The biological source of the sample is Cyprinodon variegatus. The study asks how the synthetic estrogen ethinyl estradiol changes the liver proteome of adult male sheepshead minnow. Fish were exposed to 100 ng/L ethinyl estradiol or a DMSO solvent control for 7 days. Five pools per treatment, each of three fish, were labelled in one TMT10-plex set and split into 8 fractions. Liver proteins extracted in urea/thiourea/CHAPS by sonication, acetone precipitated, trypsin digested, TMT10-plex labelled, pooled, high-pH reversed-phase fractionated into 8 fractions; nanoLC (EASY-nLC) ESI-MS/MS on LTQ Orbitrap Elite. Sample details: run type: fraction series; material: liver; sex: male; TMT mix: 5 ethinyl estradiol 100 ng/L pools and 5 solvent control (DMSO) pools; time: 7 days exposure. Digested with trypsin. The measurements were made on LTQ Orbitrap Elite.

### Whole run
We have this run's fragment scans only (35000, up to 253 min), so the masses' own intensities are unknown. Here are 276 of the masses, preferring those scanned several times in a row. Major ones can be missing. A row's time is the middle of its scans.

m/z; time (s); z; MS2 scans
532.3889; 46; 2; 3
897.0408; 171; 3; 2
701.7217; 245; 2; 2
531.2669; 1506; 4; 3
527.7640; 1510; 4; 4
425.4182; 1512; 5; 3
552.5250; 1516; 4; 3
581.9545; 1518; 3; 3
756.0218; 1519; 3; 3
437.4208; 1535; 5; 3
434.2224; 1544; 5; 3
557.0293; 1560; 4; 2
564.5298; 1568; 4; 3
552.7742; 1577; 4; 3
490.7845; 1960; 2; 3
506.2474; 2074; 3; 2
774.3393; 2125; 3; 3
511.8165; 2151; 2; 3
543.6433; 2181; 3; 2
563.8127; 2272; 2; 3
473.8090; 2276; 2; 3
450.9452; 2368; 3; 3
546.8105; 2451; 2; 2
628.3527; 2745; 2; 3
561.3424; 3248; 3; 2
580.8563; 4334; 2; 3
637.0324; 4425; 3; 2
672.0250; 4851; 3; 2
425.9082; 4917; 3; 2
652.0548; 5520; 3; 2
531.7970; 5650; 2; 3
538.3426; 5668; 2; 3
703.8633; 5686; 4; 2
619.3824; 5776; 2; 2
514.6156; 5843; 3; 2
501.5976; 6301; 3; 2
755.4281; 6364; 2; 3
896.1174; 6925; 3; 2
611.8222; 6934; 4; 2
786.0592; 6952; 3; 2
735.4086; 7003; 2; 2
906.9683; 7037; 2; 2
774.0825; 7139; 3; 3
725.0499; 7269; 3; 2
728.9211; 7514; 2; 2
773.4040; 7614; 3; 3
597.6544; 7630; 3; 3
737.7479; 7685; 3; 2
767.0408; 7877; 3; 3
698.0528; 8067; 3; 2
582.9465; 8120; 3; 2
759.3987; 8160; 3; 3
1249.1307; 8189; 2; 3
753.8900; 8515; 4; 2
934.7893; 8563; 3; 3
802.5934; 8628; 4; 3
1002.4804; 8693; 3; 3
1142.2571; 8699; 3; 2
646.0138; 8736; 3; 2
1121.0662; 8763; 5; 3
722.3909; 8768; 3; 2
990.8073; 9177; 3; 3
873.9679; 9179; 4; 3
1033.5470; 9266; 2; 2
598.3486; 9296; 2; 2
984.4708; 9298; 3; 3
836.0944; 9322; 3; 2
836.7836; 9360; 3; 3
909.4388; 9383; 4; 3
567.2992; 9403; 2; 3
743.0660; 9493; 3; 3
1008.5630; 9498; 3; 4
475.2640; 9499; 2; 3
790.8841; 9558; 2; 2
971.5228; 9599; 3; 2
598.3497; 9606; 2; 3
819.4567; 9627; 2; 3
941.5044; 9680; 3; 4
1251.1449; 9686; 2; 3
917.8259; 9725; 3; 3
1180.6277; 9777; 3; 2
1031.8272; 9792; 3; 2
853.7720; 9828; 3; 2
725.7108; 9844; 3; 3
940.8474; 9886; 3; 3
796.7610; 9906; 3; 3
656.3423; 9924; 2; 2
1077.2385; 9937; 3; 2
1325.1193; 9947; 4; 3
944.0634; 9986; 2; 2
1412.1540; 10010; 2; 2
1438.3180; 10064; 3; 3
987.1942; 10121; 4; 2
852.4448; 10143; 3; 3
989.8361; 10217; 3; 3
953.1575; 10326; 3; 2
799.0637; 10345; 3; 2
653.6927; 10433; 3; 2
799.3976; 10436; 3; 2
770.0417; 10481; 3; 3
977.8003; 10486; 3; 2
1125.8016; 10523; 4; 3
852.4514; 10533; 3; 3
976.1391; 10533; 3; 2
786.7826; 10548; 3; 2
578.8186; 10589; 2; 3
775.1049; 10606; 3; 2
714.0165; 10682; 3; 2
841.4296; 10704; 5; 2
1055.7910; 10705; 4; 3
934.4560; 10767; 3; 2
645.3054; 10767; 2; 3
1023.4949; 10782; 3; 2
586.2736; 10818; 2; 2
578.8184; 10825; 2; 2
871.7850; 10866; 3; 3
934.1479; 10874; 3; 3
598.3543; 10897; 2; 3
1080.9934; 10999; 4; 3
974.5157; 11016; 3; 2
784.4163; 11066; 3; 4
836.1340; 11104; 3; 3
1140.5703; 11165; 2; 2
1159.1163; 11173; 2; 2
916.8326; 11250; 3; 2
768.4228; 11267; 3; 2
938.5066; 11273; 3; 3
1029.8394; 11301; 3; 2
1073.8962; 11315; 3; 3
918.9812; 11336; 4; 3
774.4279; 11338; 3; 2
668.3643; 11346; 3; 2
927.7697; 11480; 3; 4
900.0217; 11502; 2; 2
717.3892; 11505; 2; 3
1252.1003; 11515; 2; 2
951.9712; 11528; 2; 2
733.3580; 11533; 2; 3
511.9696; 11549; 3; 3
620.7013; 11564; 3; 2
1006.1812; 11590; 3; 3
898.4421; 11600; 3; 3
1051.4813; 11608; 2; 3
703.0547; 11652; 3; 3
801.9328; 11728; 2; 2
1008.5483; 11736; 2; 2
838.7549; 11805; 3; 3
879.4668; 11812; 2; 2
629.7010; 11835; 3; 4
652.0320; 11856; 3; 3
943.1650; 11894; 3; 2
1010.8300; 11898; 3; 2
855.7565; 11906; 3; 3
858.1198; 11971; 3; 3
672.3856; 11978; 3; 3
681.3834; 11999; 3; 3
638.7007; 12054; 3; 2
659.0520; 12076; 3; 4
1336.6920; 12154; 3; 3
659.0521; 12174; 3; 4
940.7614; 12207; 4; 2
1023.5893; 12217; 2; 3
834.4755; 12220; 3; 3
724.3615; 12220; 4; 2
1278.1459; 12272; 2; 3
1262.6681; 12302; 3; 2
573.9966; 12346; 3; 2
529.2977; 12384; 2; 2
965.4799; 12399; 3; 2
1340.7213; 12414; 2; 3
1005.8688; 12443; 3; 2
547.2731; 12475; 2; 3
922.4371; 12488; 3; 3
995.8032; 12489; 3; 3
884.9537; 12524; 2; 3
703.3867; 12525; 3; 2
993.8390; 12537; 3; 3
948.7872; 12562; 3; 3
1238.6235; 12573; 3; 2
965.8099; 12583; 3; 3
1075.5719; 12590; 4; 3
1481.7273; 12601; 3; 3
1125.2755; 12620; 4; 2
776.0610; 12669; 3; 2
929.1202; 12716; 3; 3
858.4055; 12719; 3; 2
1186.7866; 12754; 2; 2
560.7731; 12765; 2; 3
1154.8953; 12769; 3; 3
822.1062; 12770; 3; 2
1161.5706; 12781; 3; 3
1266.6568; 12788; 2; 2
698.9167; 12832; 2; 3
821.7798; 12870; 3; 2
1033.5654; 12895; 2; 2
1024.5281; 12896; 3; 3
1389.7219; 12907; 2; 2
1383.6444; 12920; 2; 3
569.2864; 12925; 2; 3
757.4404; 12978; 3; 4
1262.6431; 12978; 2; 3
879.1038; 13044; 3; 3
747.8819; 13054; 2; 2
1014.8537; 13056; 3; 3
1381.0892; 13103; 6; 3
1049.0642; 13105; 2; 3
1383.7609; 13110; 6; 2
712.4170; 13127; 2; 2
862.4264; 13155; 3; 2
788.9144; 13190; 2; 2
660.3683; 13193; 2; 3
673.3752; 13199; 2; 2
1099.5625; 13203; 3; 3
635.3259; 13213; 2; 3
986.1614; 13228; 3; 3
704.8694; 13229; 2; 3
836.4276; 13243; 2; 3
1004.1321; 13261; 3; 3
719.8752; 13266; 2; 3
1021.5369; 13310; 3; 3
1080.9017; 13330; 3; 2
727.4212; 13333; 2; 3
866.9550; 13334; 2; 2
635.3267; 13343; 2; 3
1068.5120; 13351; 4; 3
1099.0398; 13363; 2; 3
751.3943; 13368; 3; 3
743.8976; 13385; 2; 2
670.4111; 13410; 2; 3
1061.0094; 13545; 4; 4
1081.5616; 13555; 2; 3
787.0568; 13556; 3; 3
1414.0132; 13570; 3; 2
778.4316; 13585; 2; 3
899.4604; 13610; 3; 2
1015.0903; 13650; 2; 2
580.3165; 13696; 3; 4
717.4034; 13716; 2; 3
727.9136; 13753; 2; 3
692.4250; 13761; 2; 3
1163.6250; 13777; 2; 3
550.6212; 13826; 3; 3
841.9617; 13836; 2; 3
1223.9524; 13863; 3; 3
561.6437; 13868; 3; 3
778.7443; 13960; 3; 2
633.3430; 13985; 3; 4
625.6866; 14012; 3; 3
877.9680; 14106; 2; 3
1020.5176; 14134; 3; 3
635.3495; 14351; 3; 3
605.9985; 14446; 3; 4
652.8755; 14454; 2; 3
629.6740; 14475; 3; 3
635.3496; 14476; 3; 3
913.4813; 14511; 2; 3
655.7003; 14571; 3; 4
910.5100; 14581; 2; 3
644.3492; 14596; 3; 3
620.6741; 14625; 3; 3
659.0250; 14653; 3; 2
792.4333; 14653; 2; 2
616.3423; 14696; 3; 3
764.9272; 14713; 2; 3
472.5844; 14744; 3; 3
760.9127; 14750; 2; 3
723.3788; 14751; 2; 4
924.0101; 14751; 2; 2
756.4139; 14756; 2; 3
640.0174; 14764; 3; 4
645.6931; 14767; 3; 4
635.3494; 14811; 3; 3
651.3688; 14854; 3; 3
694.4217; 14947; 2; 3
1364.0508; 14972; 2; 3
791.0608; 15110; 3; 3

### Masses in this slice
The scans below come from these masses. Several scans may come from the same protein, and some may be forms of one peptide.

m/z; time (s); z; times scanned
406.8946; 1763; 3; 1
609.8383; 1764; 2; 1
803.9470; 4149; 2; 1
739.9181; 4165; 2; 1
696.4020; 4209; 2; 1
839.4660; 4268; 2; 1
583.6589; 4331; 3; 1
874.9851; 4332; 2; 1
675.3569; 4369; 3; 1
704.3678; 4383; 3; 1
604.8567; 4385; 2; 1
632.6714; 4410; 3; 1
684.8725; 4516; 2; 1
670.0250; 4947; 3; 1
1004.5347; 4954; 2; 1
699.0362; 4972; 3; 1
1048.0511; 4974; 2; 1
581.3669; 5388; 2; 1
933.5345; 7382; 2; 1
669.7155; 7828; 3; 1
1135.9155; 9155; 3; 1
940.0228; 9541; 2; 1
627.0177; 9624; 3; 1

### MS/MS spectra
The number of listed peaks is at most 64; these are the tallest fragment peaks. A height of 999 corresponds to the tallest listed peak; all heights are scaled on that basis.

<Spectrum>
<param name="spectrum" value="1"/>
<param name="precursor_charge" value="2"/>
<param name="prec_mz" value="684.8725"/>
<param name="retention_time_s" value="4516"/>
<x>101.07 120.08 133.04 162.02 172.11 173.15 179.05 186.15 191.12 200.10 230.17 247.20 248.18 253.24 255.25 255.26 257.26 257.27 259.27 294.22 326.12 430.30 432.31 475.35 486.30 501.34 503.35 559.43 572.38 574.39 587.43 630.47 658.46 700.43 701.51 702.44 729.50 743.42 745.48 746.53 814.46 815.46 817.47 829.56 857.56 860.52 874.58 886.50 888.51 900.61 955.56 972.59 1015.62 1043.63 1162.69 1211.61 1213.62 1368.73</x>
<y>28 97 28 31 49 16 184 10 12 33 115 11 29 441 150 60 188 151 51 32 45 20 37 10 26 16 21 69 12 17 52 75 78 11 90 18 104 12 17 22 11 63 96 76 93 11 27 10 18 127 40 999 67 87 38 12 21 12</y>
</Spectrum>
Peak identities: [(101.07, "imm. Q"), (120.08, "imm. F"), (133.04, "imm. C(cam)"), (172.11, "internal AQ-CO"), (179.05, "y1"), (200.10, "internal AQ"), (230.17, "intact tag"), (326.12, "y2"), (559.43, "a1"), (587.43, "b1"), (630.47, "a2"), (658.46, "b2"), (701.51, "a3"), (729.50, "b3"), (829.56, "a4"), (857.56, "b4"), (955.56, "b5-NH3"), (972.59, "b5"), (1043.63, "b6"), (1368.73, "prec")]
First choice: (tmt)-K(tmt)AAQDAFC(cam)
Conf.: 99%
From: Fructose-bisphosphate aldolase (A0A3Q2GRH8)

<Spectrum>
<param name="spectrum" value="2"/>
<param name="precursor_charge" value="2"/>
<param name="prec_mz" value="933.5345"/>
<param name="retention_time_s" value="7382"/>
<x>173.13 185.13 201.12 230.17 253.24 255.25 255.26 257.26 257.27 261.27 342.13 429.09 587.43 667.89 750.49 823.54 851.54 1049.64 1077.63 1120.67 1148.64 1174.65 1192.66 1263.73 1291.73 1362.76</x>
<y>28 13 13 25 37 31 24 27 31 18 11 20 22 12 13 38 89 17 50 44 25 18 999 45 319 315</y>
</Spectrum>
Peak identities: [(185.13, "internal AI"), (201.12, "y2-H2O"), (230.17, "intact tag"), (342.13, "internal PED"), (587.43, "b1"), (750.49, "b2"), (823.54, "a3"), (851.54, "b3"), (1049.64, "a5"), (1077.63, "b5"), (1174.65, "b6-H2O"), (1192.66, "b6"), (1263.73, "a7"), (1291.73, "b7"), (1362.76, "b8")]
First choice: (tmt)-K(tmt)YTPEDVAIATVT
Conf.: 99%
From: Fructose-bisphosphate aldolase (A0A3Q2GRH8)

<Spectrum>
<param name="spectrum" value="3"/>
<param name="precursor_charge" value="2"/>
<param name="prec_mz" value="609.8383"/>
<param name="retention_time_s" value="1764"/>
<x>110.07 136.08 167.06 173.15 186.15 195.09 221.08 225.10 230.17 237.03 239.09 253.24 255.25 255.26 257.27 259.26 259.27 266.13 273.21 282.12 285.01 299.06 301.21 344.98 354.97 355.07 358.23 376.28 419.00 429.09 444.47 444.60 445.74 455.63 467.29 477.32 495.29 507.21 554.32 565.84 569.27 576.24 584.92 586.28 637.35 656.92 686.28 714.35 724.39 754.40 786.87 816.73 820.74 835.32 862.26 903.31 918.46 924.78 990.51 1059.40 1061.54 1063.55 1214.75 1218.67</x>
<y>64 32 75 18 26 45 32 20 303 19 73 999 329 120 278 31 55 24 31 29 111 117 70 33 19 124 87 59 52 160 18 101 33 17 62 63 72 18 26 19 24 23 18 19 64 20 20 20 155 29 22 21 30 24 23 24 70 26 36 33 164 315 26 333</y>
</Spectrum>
Peak identities: [(110.07, "imm. H"), (230.17, "intact tag"), (273.21, "a1"), (301.21, "b1"), (358.23, "b2"), (376.28, "y1"), (467.29, "a3"), (477.32, "y2"), (495.29, "b3"), (637.35, "y3"), (724.39, "y4"), (918.46, "y6"), (1218.67, "prec")]
First choice: (tmt)-AGHSC(cam)TK(tmt)
Conf.: 85%
Lower-ranked matches: anything else, probability 15%
From: Fructose-bisphosphate aldolase (A0A3Q2GRH8)

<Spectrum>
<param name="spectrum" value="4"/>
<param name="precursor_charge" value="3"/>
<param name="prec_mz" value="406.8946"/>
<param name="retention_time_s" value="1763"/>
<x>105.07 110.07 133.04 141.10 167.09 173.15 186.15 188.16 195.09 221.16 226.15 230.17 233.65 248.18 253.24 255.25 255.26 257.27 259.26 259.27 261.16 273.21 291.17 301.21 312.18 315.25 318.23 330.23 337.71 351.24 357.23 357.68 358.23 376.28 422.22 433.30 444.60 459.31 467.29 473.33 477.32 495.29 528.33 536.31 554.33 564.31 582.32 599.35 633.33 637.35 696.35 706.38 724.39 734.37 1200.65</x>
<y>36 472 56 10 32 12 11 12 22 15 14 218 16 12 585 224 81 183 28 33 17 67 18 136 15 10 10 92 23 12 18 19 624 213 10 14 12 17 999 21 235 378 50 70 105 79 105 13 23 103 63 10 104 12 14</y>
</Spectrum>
Same neutral mass as scan 3, in a different charge state and at about the same time. The peaks in common include that scan's b1, b2, b3, y1, y2, y3 and y4.
Peak identities: [(110.07, "imm. H"), (133.04, "imm. C(cam)"), (167.09, "internal GH-CO"), (195.09, "internal GH"), (230.17, "intact tag"), (273.21, "a1"), (301.21, "b1"), (330.23, "a2"), (358.23, "b2"), (376.28, "y1"), (422.22, "y5-H2O²⁺"), (459.31, "y2-H2O"), (467.29, "a3"), (477.32, "y2"), (495.29, "b3"), (554.33, "a4"), (564.31, "b4-H2O"), (582.32, "b4"), (637.35, "y3"), (706.38, "y4-H2O"), (724.39, "y4")]
First choice: (tmt)-AGHSC(cam)TK(tmt)
Conf.: 99%
From: Fructose-bisphosphate aldolase (A0A3Q2GRH8)

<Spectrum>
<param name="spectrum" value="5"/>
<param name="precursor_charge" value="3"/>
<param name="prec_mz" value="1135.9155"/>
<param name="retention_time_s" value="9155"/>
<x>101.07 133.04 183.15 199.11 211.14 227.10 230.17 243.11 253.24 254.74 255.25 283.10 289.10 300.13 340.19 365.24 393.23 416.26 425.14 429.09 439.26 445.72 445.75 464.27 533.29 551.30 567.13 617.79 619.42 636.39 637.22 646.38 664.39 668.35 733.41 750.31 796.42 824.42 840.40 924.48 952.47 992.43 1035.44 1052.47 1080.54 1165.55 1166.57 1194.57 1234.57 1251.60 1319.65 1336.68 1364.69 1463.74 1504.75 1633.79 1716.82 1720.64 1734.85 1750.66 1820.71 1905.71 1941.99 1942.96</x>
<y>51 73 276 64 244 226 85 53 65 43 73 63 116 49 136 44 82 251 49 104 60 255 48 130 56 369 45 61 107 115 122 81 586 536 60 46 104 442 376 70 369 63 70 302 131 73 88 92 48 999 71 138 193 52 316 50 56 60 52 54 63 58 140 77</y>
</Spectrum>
Peak identities: [(101.07, "imm. Q"), (133.04, "imm. C(cam)"), (183.15, "internal PI-CO"), (199.11, "internal EP-CO"), (211.14, "internal PI"), (227.10, "internal EP"), (230.17, "intact tag"), (243.11, "internal QN"), (289.10, "internal C(cam)Q"), (300.13, "internal QNG"), (340.19, "internal PEI"), (365.24, "a1"), (393.23, "b1"), (416.26, "y3"), (425.14, "internal DGDH"), (439.26, "internal PIVE"), (464.27, "b2"), (533.29, "b3-H2O"), (551.30, "b3"), (636.39, "a4"), (637.22, "internal PDGDHD"), (646.38, "b4-H2O"), (664.39, "b4"), (668.35, "y5"), (796.42, "a5"), (824.42, "b5"), (840.40, "y7"), (924.48, "a6"), (952.47, "b6"), (1035.44, "y9-NH3"), (1052.47, "y9"), (1080.54, "b7"), (1165.55, "y10"), (1194.57, "b8"), (1234.57, "b9-NH3"), (1251.60, "b9"), (1336.68, "a10"), (1364.69, "b10"), (1463.74, "b11"), (1504.75, "y13"), (1633.79, "y14"), (1942.96, "y17")]
First choice: (tmt)-YASIC(cam)QQNGLVPIVEPEILPDGDHDLQR
Conf.: 99%
From: Fructose-bisphosphate aldolase (A0A3Q2GRH8)

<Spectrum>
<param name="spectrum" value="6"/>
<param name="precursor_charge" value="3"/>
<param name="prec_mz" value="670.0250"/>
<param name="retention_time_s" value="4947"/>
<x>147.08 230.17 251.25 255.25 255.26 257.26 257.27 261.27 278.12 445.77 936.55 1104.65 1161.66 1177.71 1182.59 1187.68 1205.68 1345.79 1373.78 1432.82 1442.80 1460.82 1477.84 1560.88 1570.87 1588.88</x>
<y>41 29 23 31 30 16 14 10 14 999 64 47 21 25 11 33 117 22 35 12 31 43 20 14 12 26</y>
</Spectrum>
Peak identities: [(147.08, "y1"), (230.17, "intact tag"), (278.12, "y2"), (936.55, "b4"), (1104.65, "b6"), (1187.68, "b7-H2O"), (1345.79, "a9"), (1373.78, "b9"), (1432.82, "a10"), (1442.80, "b10-H2O"), (1460.82, "b10"), (1560.88, "a11"), (1570.87, "b11-H2O"), (1588.88, "b11")]
First choice: (tmt)-GEYK(tmt)PATPASQAAMQ
Conf.: 99%
From: Fructose-bisphosphate aldolase (A0A3Q2GRH8)

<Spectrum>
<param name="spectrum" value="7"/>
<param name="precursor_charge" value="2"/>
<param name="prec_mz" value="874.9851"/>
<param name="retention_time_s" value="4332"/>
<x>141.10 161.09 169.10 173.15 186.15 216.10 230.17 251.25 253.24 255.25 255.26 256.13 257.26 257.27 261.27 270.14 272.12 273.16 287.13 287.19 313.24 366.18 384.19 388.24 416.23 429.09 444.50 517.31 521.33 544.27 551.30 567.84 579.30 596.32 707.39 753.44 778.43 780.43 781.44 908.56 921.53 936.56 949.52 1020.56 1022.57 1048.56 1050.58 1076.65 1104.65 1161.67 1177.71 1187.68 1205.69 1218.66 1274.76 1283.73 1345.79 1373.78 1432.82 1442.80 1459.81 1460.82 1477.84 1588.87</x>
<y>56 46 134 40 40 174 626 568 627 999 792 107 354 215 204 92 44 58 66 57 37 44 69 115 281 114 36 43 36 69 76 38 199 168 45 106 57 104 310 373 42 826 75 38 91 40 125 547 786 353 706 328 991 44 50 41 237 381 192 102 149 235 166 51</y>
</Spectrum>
Against scan 6, the neutral mass is about 259.10 Da lighter. The peaks in common include that scan's b4, b6, b9, b10 and b11.
Peak identities: [(161.09, "y2"), (230.17, "intact tag"), (256.13, "internal PAS"), (270.14, "internal PAT"), (272.12, "y3-NH3"), (287.13, "internal ASQ"), (287.19, "b1"), (384.19, "internal PASQ"), (388.24, "a2"), (416.23, "b2"), (544.27, "y6"), (551.30, "a3"), (579.30, "b3"), (908.56, "a4"), (936.56, "b4"), (1076.65, "a6"), (1104.65, "b6"), (1177.71, "a7"), (1187.68, "b7-H2O"), (1205.69, "b7"), (1345.79, "a9"), (1373.78, "b9"), (1432.82, "a10"), (1442.80, "b10-H2O"), (1460.82, "b10"), (1588.87, "b11")]
First choice: (tmt)-GEYK(tmt)PATPASQAA
Conf.: 99%
From: Fructose-bisphosphate aldolase (A0A3Q2GRH8)

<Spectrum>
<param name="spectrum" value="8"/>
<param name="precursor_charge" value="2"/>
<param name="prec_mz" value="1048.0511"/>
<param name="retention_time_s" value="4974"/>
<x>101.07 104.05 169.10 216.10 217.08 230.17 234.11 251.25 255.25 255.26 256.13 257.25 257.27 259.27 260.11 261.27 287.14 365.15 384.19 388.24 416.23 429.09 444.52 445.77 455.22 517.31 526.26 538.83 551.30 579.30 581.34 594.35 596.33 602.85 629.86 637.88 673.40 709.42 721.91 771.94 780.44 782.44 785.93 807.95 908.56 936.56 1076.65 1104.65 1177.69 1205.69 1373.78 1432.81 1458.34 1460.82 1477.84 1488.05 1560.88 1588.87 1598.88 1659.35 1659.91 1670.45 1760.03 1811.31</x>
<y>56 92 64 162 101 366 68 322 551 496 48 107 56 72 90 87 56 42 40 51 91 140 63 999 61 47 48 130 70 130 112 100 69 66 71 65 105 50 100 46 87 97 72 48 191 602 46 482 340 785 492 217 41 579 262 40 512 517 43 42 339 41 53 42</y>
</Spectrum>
Against scan 6, the neutral mass is about 87.03 Da heavier. The peaks in common include that scan's b4, b6, b9, b10 and b11. Moved by the same mass: scan 6's y1 to 234.11 (y2 here), y2 to 365.15 (y3 here).
Peak identities: [(101.07, "imm. Q"), (104.05, "imm. M"), (169.10, "internal PA"), (216.10, "y2-H2O"), (217.08, "y2-NH3"), (230.17, "intact tag"), (234.11, "y2"), (256.13, "internal PAS"), (260.11, "internal MQ"), (287.14, "internal ASQ"), (365.15, "y3"), (384.19, "internal PASQ"), (388.24, "a2"), (416.23, "b2"), (455.22, "internal PASQA"), (526.26, "internal PASQAA"), (551.30, "a3"), (579.30, "b3"), (721.91, "b10-H2O²⁺"), (785.93, "b11-H2O²⁺"), (908.56, "a4"), (936.56, "b4"), (1076.65, "a6"), (1104.65, "b6"), (1205.69, "b7"), (1373.78, "b9"), (1432.81, "a10"), (1460.82, "b10"), (1560.88, "a11"), (1588.87, "b11"), (1659.91, "b12")]
First choice: (tmt)-GEYK(tmt)PATPASQAAMQS
Conf.: 99%
From: Fructose-bisphosphate aldolase (A0A3Q2GRH8)

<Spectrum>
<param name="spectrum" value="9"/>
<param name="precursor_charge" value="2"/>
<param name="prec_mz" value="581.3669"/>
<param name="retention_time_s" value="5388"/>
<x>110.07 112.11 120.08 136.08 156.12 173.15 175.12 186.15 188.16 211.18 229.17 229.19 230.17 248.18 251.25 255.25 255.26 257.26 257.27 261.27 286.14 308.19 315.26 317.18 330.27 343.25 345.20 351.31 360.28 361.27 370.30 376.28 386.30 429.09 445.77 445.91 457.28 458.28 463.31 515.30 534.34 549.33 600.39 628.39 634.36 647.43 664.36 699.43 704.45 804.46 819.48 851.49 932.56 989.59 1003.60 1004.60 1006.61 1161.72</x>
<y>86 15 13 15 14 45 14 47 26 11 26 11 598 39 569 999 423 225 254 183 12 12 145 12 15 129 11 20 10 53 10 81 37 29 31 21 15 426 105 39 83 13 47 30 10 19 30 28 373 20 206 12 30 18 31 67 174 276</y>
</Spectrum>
Peak identities: [(230.17, "intact tag"), (286.14, "internal N(deam)GL"), (315.26, "a1"), (343.25, "b1"), (376.28, "y1"), (458.28, "b2"), (463.31, "y2"), (515.30, "b3"), (534.34, "y3"), (600.39, "a4"), (628.39, "b4"), (647.43, "y4"), (699.43, "b5"), (704.45, "y5"), (819.48, "y6"), (1161.72, "prec")]
First choice: (tmt)-IN(deam)GLASK(tmt)
Conf.: 99%
From: Fructose-bisphosphate aldolase (A0A3Q2GRH8)

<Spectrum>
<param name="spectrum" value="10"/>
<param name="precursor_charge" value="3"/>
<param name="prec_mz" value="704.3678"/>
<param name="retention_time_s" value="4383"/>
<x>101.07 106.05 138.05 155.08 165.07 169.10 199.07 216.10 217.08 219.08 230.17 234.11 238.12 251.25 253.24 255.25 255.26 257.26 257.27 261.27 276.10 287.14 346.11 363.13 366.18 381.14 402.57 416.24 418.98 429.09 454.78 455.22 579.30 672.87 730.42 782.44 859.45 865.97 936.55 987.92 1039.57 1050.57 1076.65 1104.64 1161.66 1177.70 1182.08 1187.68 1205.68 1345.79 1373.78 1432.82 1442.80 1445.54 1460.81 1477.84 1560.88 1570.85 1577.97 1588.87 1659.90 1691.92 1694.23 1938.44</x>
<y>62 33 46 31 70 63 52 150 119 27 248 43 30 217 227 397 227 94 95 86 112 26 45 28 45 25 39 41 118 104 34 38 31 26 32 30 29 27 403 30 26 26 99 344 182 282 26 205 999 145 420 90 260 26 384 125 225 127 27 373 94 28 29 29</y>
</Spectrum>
Compared with scan 8, the neutral mass is about 15.99 Da heavier. Shared peaks include that scan's b4, b6, b7, b9, b10, b11, b12 and y2. Moved by the same mass: that scan's y3 to 381.14.
Peak identities: [(101.07, "imm. Q"), (106.05, "y1"), (169.10, "internal PA"), (216.10, "y2-H2O"), (217.08, "y2-NH3"), (219.08, "internal AM(ox)"), (230.17, "intact tag"), (234.11, "y2"), (276.10, "internal M(ox)Q"), (287.14, "internal ASQ"), (363.13, "y3-H2O"), (381.14, "y3"), (416.24, "b2"), (455.22, "internal PASQA"), (579.30, "b3"), (865.97, "b13²⁺"), (936.55, "b4"), (1076.65, "a6"), (1104.64, "b6"), (1177.70, "a7"), (1187.68, "b7-H2O"), (1205.68, "b7"), (1345.79, "a9"), (1373.78, "b9"), (1432.82, "a10"), (1442.80, "b10-H2O"), (1460.81, "b10"), (1560.88, "a11"), (1570.85, "b11-H2O"), (1588.87, "b11"), (1659.90, "b12")]
First choice: (tmt)-GEYK(tmt)PATPASQAAM(ox)QS
Conf.: 99%
From: Fructose-bisphosphate aldolase (A0A3Q2GRH8)

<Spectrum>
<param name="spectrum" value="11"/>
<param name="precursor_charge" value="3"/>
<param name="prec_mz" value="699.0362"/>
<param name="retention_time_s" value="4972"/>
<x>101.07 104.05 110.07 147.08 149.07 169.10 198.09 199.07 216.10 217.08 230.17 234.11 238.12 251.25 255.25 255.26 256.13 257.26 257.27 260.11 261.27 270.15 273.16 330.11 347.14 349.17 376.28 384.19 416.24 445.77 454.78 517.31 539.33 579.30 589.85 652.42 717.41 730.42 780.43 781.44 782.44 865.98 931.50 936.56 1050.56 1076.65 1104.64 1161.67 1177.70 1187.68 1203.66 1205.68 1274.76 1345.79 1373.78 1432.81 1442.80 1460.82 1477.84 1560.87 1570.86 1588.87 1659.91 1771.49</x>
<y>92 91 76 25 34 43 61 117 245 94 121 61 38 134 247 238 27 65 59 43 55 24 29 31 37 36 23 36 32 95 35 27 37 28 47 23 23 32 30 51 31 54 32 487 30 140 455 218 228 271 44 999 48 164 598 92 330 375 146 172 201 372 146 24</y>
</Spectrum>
Same neutral mass as scan 8, in a different charge state and at about the same time. The peaks in common include that scan's b4, b6, b7, b9, b10, b11, b12 and y2.
Peak identities: [(101.07, "imm. Q"), (104.05, "imm. M"), (169.10, "internal PA"), (216.10, "y2-H2O"), (217.08, "y2-NH3"), (230.17, "intact tag"), (234.11, "y2"), (238.12, "internal PAS-H2O"), (256.13, "internal PAS"), (260.11, "internal MQ"), (270.15, "internal PAT"), (347.14, "y3-H2O"), (384.19, "internal PASQ"), (416.24, "b2"), (517.31, "b5²⁺"), (579.30, "b3"), (865.98, "b13²⁺"), (931.50, "b14²⁺"), (936.56, "b4"), (1076.65, "a6"), (1104.64, "b6"), (1177.70, "a7"), (1187.68, "b7-H2O"), (1205.68, "b7"), (1345.79, "a9"), (1373.78, "b9"), (1432.81, "a10"), (1442.80, "b10-H2O"), (1460.82, "b10"), (1560.87, "a11"), (1570.86, "b11-H2O"), (1588.87, "b11"), (1659.91, "b12")]
First choice: (tmt)-GEYK(tmt)PATPASQAAMQS
Conf.: 99%
From: Fructose-bisphosphate aldolase (A0A3Q2GRH8)

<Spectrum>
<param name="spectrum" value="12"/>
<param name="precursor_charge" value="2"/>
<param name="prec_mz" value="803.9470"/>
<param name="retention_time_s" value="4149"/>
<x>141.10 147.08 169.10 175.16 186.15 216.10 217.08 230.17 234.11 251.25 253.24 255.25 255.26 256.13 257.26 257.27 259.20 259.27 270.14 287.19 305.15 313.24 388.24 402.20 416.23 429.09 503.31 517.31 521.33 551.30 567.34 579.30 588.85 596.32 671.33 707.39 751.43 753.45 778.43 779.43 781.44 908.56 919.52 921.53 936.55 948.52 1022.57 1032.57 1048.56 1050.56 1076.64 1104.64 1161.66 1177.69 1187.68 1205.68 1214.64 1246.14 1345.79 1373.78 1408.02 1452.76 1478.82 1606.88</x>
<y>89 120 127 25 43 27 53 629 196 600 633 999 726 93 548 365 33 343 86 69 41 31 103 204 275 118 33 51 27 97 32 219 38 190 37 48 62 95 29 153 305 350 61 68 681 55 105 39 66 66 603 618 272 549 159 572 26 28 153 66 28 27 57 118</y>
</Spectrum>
Relative to scan 7, this peptide measures about 142.08 Da lighter. Recurring here: scan 7's b1, b2, b3, b4, b6 and b9. Shifted by that mass: scan 7's y6 to 402.20 (y4 here).
Peak identities: [(147.08, "y1"), (216.10, "y2-H2O"), (217.08, "y2-NH3"), (230.17, "intact tag"), (234.11, "y2"), (256.13, "internal PAS"), (259.20, "a1"), (270.14, "internal PAT"), (287.19, "b1"), (305.15, "y3"), (388.24, "a2"), (402.20, "y4"), (416.23, "b2"), (517.31, "b5²⁺"), (551.30, "a3"), (579.30, "b3"), (671.33, "y7"), (908.56, "a4"), (919.52, "b4-NH3"), (936.55, "b4"), (1076.64, "a6"), (1104.64, "b6"), (1187.68, "b7-H2O"), (1345.79, "a9"), (1373.78, "b9"), (1606.88, "prec")]
First choice: (tmt)-GEYK(tmt)PATPASQ
Conf.: 99%
From: Fructose-bisphosphate aldolase (A0A3Q2GRH8)

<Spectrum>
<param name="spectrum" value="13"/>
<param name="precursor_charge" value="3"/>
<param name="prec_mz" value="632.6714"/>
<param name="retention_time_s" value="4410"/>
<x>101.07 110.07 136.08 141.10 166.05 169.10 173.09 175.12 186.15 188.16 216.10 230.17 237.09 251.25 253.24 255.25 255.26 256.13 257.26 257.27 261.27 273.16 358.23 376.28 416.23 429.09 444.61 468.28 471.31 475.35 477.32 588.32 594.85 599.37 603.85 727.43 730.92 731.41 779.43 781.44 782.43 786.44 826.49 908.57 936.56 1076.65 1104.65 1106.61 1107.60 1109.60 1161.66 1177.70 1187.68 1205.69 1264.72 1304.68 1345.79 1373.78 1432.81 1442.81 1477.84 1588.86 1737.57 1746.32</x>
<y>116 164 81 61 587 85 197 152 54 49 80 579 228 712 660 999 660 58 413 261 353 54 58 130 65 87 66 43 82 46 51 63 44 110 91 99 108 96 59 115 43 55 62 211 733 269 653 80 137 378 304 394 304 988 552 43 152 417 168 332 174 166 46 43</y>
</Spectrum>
Against scan 10, this peptide measures about 215.09 Da lighter. Recurring here: scan 10's b2, b4, b6, b7, b9 and b11. Moved by the same mass: that scan's y3 to 166.05 (y1 here).
Peak identities: [(101.07, "imm. Q"), (136.08, "imm. Y"), (166.05, "y1"), (173.09, "y2-CH4SO"), (230.17, "intact tag"), (237.09, "y2"), (256.13, "internal PAS"), (416.23, "b2"), (936.56, "b4"), (1076.65, "a6"), (1104.65, "b6"), (1177.70, "a7"), (1187.68, "b7-H2O"), (1205.69, "b7"), (1345.79, "a9"), (1373.78, "b9"), (1442.81, "b10-H2O"), (1588.86, "b11")]
First choice: (tmt)-GEYK(tmt)PATPASQAAM(ox)
Conf.: 99%
From: Fructose-bisphosphate aldolase (A0A3Q2GRH8)

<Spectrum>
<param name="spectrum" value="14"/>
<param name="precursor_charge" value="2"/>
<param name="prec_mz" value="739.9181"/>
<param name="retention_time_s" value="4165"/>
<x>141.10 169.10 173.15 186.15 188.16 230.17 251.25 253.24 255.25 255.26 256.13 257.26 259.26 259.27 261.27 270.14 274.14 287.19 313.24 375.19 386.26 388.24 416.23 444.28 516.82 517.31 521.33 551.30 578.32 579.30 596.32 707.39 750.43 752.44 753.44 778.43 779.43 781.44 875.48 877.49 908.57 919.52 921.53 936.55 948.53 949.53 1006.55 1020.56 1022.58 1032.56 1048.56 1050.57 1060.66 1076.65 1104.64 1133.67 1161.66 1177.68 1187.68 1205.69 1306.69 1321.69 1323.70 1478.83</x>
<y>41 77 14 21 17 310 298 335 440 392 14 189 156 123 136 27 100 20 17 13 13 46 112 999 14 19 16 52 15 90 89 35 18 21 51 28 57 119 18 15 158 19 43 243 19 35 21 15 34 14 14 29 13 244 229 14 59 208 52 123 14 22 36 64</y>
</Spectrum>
Compared with scan 12, the neutral mass is about 128.06 Da lighter. Shared peaks include scan 12's b1, b2, b3, b4, b5²⁺ and b6. Shifted by that mass: scan 12's y4 to 274.14 (y3 here).
Peak identities: [(230.17, "intact tag"), (256.13, "y3-H2O"), (274.14, "y3"), (287.19, "b1"), (375.19, "y4"), (388.24, "a2"), (416.23, "b2"), (517.31, "b5²⁺"), (551.30, "a3"), (579.30, "b3"), (908.57, "a4"), (919.52, "b4-NH3"), (936.55, "b4"), (1076.65, "a6"), (1104.64, "b6"), (1187.68, "b7-H2O"), (1205.69, "b7"), (1478.83, "prec")]
First choice: (tmt)-GEYK(tmt)PATPAS
Conf.: 99%
From: Fructose-bisphosphate aldolase (A0A3Q2GRH8)

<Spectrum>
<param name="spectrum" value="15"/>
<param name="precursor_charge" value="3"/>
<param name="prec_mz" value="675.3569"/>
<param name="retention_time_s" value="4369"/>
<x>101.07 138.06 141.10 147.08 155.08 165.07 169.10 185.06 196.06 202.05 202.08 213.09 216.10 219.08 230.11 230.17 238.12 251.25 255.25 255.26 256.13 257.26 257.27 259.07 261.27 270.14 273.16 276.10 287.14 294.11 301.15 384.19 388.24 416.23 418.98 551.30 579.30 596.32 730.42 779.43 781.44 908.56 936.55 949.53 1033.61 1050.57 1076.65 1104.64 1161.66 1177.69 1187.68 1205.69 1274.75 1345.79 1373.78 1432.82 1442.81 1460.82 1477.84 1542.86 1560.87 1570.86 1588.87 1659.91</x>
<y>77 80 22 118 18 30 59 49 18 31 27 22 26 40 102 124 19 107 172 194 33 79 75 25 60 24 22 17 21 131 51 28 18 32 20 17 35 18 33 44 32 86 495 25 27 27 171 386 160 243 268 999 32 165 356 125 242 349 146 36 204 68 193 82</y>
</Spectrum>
Against scan 6, this peptide measures about 16.00 Da heavier. Recurring here: that scan's b4, b6, b9, b10, b11 and y1. Shifted by that mass: scan 6's y2 to 294.11.
Peak identities: [(101.07, "imm. Q"), (141.10, "internal PA-CO"), (147.08, "y1"), (169.10, "internal PA"), (216.10, "internal SQ"), (219.08, "internal AM(ox)"), (230.11, "y2-CH4SO"), (230.17, "intact tag"), (238.12, "internal PAS-H2O"), (256.13, "internal PAS"), (270.14, "internal PAT"), (276.10, "y2-H2O"), (287.14, "internal ASQ"), (294.11, "y2"), (301.15, "y3-CH4SO"), (384.19, "internal PASQ"), (388.24, "a2"), (416.23, "b2"), (551.30, "a3"), (579.30, "b3"), (908.56, "a4"), (936.55, "b4"), (1033.61, "b5"), (1076.65, "a6"), (1104.64, "b6"), (1177.69, "a7"), (1187.68, "b7-H2O"), (1205.69, "b7"), (1345.79, "a9"), (1373.78, "b9"), (1432.82, "a10"), (1442.81, "b10-H2O"), (1460.82, "b10"), (1560.87, "a11"), (1570.86, "b11-H2O"), (1588.87, "b11"), (1659.91, "b12")]
First choice: (tmt)-GEYK(tmt)PATPASQAAM(ox)Q
Conf.: 99%
From: Fructose-bisphosphate aldolase (A0A3Q2GRH8)

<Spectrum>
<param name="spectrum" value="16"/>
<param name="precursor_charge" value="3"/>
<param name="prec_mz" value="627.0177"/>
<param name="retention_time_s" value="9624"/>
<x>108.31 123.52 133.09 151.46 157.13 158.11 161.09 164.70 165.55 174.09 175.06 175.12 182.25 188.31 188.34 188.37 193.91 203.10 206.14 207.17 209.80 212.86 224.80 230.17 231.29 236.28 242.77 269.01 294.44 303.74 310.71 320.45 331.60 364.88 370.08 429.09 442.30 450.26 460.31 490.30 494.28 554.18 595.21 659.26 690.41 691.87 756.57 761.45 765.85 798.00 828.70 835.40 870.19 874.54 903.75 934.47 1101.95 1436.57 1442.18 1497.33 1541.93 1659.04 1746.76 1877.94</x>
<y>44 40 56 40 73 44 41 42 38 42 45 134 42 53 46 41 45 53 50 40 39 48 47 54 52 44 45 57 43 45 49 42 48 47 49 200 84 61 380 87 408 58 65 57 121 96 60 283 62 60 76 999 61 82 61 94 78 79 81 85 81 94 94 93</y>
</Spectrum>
Peak identities: [(175.12, "y1"), (230.17, "intact tag"), (490.30, "y4"), (494.28, "b2"), (690.41, "y6"), (761.45, "y7"), (835.40, "b5"), (874.54, "y8"), (934.47, "b6")]
First choice: (tmt)-YTPEDVAIATVTTLR
Conf.: 99%
From: Fructose-bisphosphate aldolase (A0A3Q2GRH8)

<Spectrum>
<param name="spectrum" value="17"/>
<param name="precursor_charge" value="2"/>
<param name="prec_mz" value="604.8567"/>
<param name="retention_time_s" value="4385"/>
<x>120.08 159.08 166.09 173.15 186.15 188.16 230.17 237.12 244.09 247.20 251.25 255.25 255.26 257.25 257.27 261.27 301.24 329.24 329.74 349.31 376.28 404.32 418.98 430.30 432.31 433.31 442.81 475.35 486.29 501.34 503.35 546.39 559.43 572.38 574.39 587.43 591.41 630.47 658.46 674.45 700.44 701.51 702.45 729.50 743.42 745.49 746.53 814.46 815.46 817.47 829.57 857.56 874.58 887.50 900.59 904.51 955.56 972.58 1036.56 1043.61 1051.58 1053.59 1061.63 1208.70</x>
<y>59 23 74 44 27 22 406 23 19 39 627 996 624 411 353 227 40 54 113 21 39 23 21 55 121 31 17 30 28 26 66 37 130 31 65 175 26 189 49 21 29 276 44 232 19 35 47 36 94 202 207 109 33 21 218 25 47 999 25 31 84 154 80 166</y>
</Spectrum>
Relative to scan 1, this peptide measures about 160.03 Da lighter. Shared peaks include that scan's b1, b2, b3, b4, b5 and b6. Shifted by that mass: scan 1's y2 to 166.09 (y1 here).
Peak identities: [(120.08, "imm. F"), (166.09, "y1"), (230.17, "intact tag"), (237.12, "y2"), (559.43, "a1"), (587.43, "b1"), (630.47, "a2"), (658.46, "b2"), (701.51, "a3"), (729.50, "b3"), (829.57, "a4"), (857.56, "b4"), (955.56, "b5-NH3"), (972.58, "b5"), (1043.61, "b6"), (1208.70, "prec")]
First choice: (tmt)-K(tmt)AAQDAF
Conf.: 98%
From: Fructose-bisphosphate aldolase (A0A3Q2GRH8)

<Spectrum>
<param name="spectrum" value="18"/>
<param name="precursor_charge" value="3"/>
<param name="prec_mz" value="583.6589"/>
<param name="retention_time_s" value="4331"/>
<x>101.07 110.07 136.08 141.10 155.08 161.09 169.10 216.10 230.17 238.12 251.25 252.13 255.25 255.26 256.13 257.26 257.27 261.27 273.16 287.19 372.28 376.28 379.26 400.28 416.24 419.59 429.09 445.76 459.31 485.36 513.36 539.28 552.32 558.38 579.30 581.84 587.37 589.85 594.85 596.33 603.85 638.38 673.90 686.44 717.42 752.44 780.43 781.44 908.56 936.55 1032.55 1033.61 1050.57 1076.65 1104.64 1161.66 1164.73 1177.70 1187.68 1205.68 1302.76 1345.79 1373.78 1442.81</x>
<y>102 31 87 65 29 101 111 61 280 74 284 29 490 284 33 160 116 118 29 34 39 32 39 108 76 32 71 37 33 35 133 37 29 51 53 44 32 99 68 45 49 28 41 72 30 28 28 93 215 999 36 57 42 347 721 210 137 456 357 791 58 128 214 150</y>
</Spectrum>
The same neutral mass as scan 7, at another charge and at about the same time. The peaks in common include scan 7's b1, b2, b3, b4, b6, b7, b9 and y2.
Peak identities: [(101.07, "imm. Q"), (136.08, "imm. Y"), (141.10, "internal PA-CO"), (161.09, "y2"), (169.10, "internal PA"), (216.10, "internal SQ"), (230.17, "intact tag"), (238.12, "internal PAS-H2O"), (256.13, "internal PAS"), (287.19, "b1"), (416.24, "b2"), (579.30, "b3"), (594.85, "b7-NH3²⁺"), (908.56, "a4"), (936.55, "b4"), (1033.61, "b5"), (1076.65, "a6"), (1104.64, "b6"), (1177.70, "a7"), (1187.68, "b7-H2O"), (1205.68, "b7"), (1302.76, "b8"), (1345.79, "a9"), (1373.78, "b9"), (1442.81, "b10-H2O")]
First choice: (tmt)-GEYK(tmt)PATPASQAA
Conf.: 99%
From: Fructose-bisphosphate aldolase (A0A3Q2GRH8)

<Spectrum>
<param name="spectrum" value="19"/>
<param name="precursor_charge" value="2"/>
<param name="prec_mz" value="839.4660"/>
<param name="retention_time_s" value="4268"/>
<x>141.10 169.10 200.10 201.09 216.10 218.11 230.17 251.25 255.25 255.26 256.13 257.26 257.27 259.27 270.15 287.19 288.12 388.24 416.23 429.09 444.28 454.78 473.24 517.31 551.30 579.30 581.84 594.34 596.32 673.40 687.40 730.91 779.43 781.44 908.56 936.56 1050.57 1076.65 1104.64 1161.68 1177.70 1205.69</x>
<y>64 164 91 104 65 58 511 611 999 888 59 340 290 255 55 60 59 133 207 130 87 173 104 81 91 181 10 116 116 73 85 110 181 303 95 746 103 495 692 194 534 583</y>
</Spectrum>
Compared with scan 18, the neutral mass is about 71.04 Da lighter. The peaks in common include scan 18's b1, b2, b3, b4, b6 and b7.
Peak identities: [(200.10, "y2-H2O"), (201.09, "y2-NH3"), (218.11, "y2"), (230.17, "intact tag"), (256.13, "internal PAS"), (270.15, "internal PAT"), (287.19, "b1"), (288.12, "y3-NH3"), (388.24, "a2"), (416.23, "b2"), (473.24, "y5"), (551.30, "a3"), (579.30, "b3"), (594.34, "b7-H2O²⁺"), (687.40, "b9²⁺"), (730.91, "b10²⁺"), (908.56, "a4"), (936.56, "b4"), (1076.65, "a6"), (1104.64, "b6"), (1177.70, "a7"), (1205.69, "b7")]
First choice: (tmt)-GEYK(tmt)PATPASQA
Conf.: 99%
From: Fructose-bisphosphate aldolase (A0A3Q2GRH8)

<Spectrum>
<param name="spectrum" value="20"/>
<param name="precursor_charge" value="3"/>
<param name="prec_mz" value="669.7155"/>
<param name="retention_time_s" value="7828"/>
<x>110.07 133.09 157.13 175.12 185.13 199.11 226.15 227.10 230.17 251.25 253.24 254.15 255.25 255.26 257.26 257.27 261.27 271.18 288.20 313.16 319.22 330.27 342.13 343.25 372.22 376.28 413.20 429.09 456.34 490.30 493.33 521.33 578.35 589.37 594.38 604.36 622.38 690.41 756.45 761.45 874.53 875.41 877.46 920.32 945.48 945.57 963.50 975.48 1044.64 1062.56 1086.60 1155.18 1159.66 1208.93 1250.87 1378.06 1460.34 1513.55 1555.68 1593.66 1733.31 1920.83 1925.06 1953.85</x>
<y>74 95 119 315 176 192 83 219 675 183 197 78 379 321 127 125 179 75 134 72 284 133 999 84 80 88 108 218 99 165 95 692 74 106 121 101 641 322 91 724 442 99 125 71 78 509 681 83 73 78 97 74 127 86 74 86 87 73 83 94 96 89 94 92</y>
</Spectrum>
Relative to scan 16, this peptide measures about 128.09 Da heavier. Recurring here: scan 16's y1, y4, y6, y7 and y8. Moved by the same mass: scan 16's b2 to 622.38 (b3 here), b5 to 963.50 (b6 here), b6 to 1062.56 (b7 here).
Peak identities: [(157.13, "internal AI-CO"), (175.12, "y1"), (185.13, "internal AI"), (199.11, "internal TP"), (227.10, "internal PE"), (230.17, "intact tag"), (271.18, "y2-NH3"), (288.20, "y2"), (330.27, "a1"), (342.13, "internal PED"), (372.22, "y3-NH3"), (490.30, "y4"), (493.33, "a2"), (521.33, "b2"), (589.37, "y5"), (594.38, "a3"), (604.36, "b3-H2O"), (622.38, "b3"), (690.41, "y6"), (761.45, "y7"), (874.53, "y8"), (945.48, "b6-H2O"), (945.57, "y9"), (963.50, "b6"), (1044.64, "y10"), (1062.56, "b7"), (1159.66, "y11")]
First choice: K(tmt)YTPEDVAIATVTTLR
Conf.: 95%
From: Fructose-bisphosphate aldolase (A0A3Q2GRH8)

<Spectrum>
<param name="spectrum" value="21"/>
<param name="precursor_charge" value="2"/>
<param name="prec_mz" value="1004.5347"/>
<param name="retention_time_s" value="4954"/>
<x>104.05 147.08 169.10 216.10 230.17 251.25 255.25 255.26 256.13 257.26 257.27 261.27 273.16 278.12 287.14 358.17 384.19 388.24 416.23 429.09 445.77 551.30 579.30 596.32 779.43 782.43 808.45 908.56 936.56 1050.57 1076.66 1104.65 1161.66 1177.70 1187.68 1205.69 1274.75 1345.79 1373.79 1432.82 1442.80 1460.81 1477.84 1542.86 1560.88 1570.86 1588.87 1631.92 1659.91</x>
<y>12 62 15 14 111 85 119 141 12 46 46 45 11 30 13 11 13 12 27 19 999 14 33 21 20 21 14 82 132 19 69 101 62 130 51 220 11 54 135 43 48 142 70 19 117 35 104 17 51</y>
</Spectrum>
The same neutral mass as scan 6, in a different charge state and at about the same time. The peaks in common include that scan's b4, b6, b9, b10, b11, y1 and y2.
Peak identities: [(104.05, "imm. M"), (147.08, "y1"), (230.17, "intact tag"), (256.13, "internal PAS"), (278.12, "y2"), (287.14, "internal ASQ"), (358.17, "internal ASQA"), (384.19, "internal PASQ"), (388.24, "a2"), (416.23, "b2"), (551.30, "a3"), (579.30, "b3"), (908.56, "a4"), (936.56, "b4"), (1076.66, "a6"), (1104.65, "b6"), (1177.70, "a7"), (1187.68, "b7-H2O"), (1205.69, "b7"), (1345.79, "a9"), (1373.79, "b9"), (1432.82, "a10"), (1442.80, "b10-H2O"), (1460.81, "b10"), (1560.88, "a11"), (1570.86, "b11-H2O"), (1588.87, "b11"), (1631.92, "a12"), (1659.91, "b12")]
First choice: (tmt)-GEYK(tmt)PATPASQAAMQ
Conf.: 99%
From: Fructose-bisphosphate aldolase (A0A3Q2GRH8)

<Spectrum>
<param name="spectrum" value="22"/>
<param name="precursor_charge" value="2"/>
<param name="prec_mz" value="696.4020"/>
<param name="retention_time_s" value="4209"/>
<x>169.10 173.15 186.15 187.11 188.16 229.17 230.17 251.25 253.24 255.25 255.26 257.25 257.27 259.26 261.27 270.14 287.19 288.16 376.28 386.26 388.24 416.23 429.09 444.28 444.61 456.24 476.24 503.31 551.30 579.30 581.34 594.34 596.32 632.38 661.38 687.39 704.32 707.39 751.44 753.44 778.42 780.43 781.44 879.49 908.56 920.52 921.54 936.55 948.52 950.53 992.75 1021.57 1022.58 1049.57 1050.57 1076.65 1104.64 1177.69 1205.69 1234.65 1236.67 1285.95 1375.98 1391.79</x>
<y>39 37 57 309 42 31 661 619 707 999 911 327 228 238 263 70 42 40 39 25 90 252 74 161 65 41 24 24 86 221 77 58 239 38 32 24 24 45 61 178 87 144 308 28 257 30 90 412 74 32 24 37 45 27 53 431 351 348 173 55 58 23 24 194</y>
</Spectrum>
Compared with scan 14, the neutral mass is about 87.03 Da lighter. Shared peaks include scan 14's b1, b2, b3, b4, b6 and b7. Moved by the same mass: that scan's y3 to 187.11 (y2 here), y4 to 288.16 (y3 here).
Peak identities: [(169.10, "y2-H2O"), (187.11, "y2"), (230.17, "intact tag"), (270.14, "y3-H2O"), (287.19, "b1"), (288.16, "y3"), (388.24, "a2"), (416.23, "b2"), (456.24, "y5"), (551.30, "a3"), (579.30, "b3"), (594.34, "b7-H2O²⁺"), (687.39, "prec-H2O²⁺"), (908.56, "a4"), (936.55, "b4"), (1076.65, "a6"), (1104.64, "b6"), (1177.69, "a7"), (1205.69, "b7"), (1391.79, "prec")]
First choice: (tmt)-GEYK(tmt)PATPA
Conf.: 99%
From: Fructose-bisphosphate aldolase (A0A3Q2GRH8)

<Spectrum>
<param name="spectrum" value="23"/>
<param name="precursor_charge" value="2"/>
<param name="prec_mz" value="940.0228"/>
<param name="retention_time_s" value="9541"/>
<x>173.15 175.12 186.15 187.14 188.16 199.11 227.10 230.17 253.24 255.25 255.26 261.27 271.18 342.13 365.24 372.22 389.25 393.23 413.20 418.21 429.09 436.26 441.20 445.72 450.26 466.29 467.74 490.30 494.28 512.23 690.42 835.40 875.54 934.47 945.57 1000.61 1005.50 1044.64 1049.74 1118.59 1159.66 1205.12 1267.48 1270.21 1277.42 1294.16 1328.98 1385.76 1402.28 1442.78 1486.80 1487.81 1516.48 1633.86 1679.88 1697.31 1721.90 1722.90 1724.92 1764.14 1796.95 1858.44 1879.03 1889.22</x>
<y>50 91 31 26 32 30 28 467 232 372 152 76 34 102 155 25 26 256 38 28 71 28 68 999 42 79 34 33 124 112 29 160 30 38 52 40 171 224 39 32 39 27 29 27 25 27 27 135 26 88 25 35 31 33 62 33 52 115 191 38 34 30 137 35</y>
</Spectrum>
Same neutral mass as scan 16, in a different charge state. The peaks in common include that scan's b2, b5, b6, y1, y4 and y6.
Peak identities: [(175.12, "y1"), (230.17, "intact tag"), (271.18, "y2-NH3"), (342.13, "internal PED"), (365.24, "a1"), (372.22, "y3-NH3"), (389.25, "y3"), (393.23, "b1"), (441.20, "internal PEDV"), (466.29, "a2"), (490.30, "y4"), (494.28, "b2"), (512.23, "internal PEDVA"), (690.42, "y6"), (835.40, "b5"), (934.47, "b6"), (945.57, "y9"), (1005.50, "b7"), (1044.64, "y10"), (1118.59, "b8"), (1159.66, "y11"), (1385.76, "y13"), (1486.80, "y14"), (1487.81, "y14 M+1"), (1879.03, "prec")]
First choice: (tmt)-YTPEDVAIATVTTLR
Conf.: 99%
From: Fructose-bisphosphate aldolase (A0A3Q2GRH8)

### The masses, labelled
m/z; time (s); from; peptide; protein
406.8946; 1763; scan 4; (tmt)-AGHSC(cam)TK(tmt); Fructose-bisphosphate aldolase (A0A3Q2GRH8)
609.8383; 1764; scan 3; (tmt)-AGHSC(cam)TK(tmt); Fructose-bisphosphate aldolase (A0A3Q2GRH8)
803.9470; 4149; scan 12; (tmt)-GEYK(tmt)PATPASQ; Fructose-bisphosphate aldolase (A0A3Q2GRH8)
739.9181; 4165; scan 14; (tmt)-GEYK(tmt)PATPAS; Fructose-bisphosphate aldolase (A0A3Q2GRH8)
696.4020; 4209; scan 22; (tmt)-GEYK(tmt)PATPA; Fructose-bisphosphate aldolase (A0A3Q2GRH8)
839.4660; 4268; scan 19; (tmt)-GEYK(tmt)PATPASQA; Fructose-bisphosphate aldolase (A0A3Q2GRH8)
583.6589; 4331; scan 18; (tmt)-GEYK(tmt)PATPASQAA; Fructose-bisphosphate aldolase (A0A3Q2GRH8)
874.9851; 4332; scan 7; (tmt)-GEYK(tmt)PATPASQAA; Fructose-bisphosphate aldolase (A0A3Q2GRH8)
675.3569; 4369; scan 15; (tmt)-GEYK(tmt)PATPASQAAM(ox)Q; Fructose-bisphosphate aldolase (A0A3Q2GRH8)
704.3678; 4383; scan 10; (tmt)-GEYK(tmt)PATPASQAAM(ox)QS; Fructose-bisphosphate aldolase (A0A3Q2GRH8)
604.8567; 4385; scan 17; (tmt)-K(tmt)AAQDAF; Fructose-bisphosphate aldolase (A0A3Q2GRH8)
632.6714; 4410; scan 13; (tmt)-GEYK(tmt)PATPASQAAM(ox); Fructose-bisphosphate aldolase (A0A3Q2GRH8)
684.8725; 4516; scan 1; (tmt)-K(tmt)AAQDAFC(cam); Fructose-bisphosphate aldolase (A0A3Q2GRH8)
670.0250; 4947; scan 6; (tmt)-GEYK(tmt)PATPASQAAMQ; Fructose-bisphosphate aldolase (A0A3Q2GRH8)
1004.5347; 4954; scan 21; (tmt)-GEYK(tmt)PATPASQAAMQ; Fructose-bisphosphate aldolase (A0A3Q2GRH8)
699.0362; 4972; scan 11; (tmt)-GEYK(tmt)PATPASQAAMQS; Fructose-bisphosphate aldolase (A0A3Q2GRH8)
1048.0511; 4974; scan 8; (tmt)-GEYK(tmt)PATPASQAAMQS; Fructose-bisphosphate aldolase (A0A3Q2GRH8)
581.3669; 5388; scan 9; (tmt)-IN(deam)GLASK(tmt); Fructose-bisphosphate aldolase (A0A3Q2GRH8)
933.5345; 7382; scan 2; (tmt)-K(tmt)YTPEDVAIATVT; Fructose-bisphosphate aldolase (A0A3Q2GRH8)
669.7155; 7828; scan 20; K(tmt)YTPEDVAIATVTTLR; Fructose-bisphosphate aldolase (A0A3Q2GRH8)
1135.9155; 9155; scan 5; (tmt)-YASIC(cam)QQNGLVPIVEPEILPDGDHDLQR; Fructose-bisphosphate aldolase (A0A3Q2GRH8)
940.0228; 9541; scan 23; (tmt)-YTPEDVAIATVTTLR; Fructose-bisphosphate aldolase (A0A3Q2GRH8)
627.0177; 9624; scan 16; (tmt)-YTPEDVAIATVTTLR; Fructose-bisphosphate aldolase (A0A3Q2GRH8)

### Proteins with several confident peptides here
- Scans 1, 2, 3, 4, 5, 6, 7, 8, 9, 10, 11, 12, 13, 14, 15, 16, 17, 18, 19, 20, 21, 22 and 23: 16 peptides of Fructose-bisphosphate aldolase (A0A3Q2GRH8). These scans cover residues 174-201, 236-258, 322-329 and 334-356 of its 364 residues.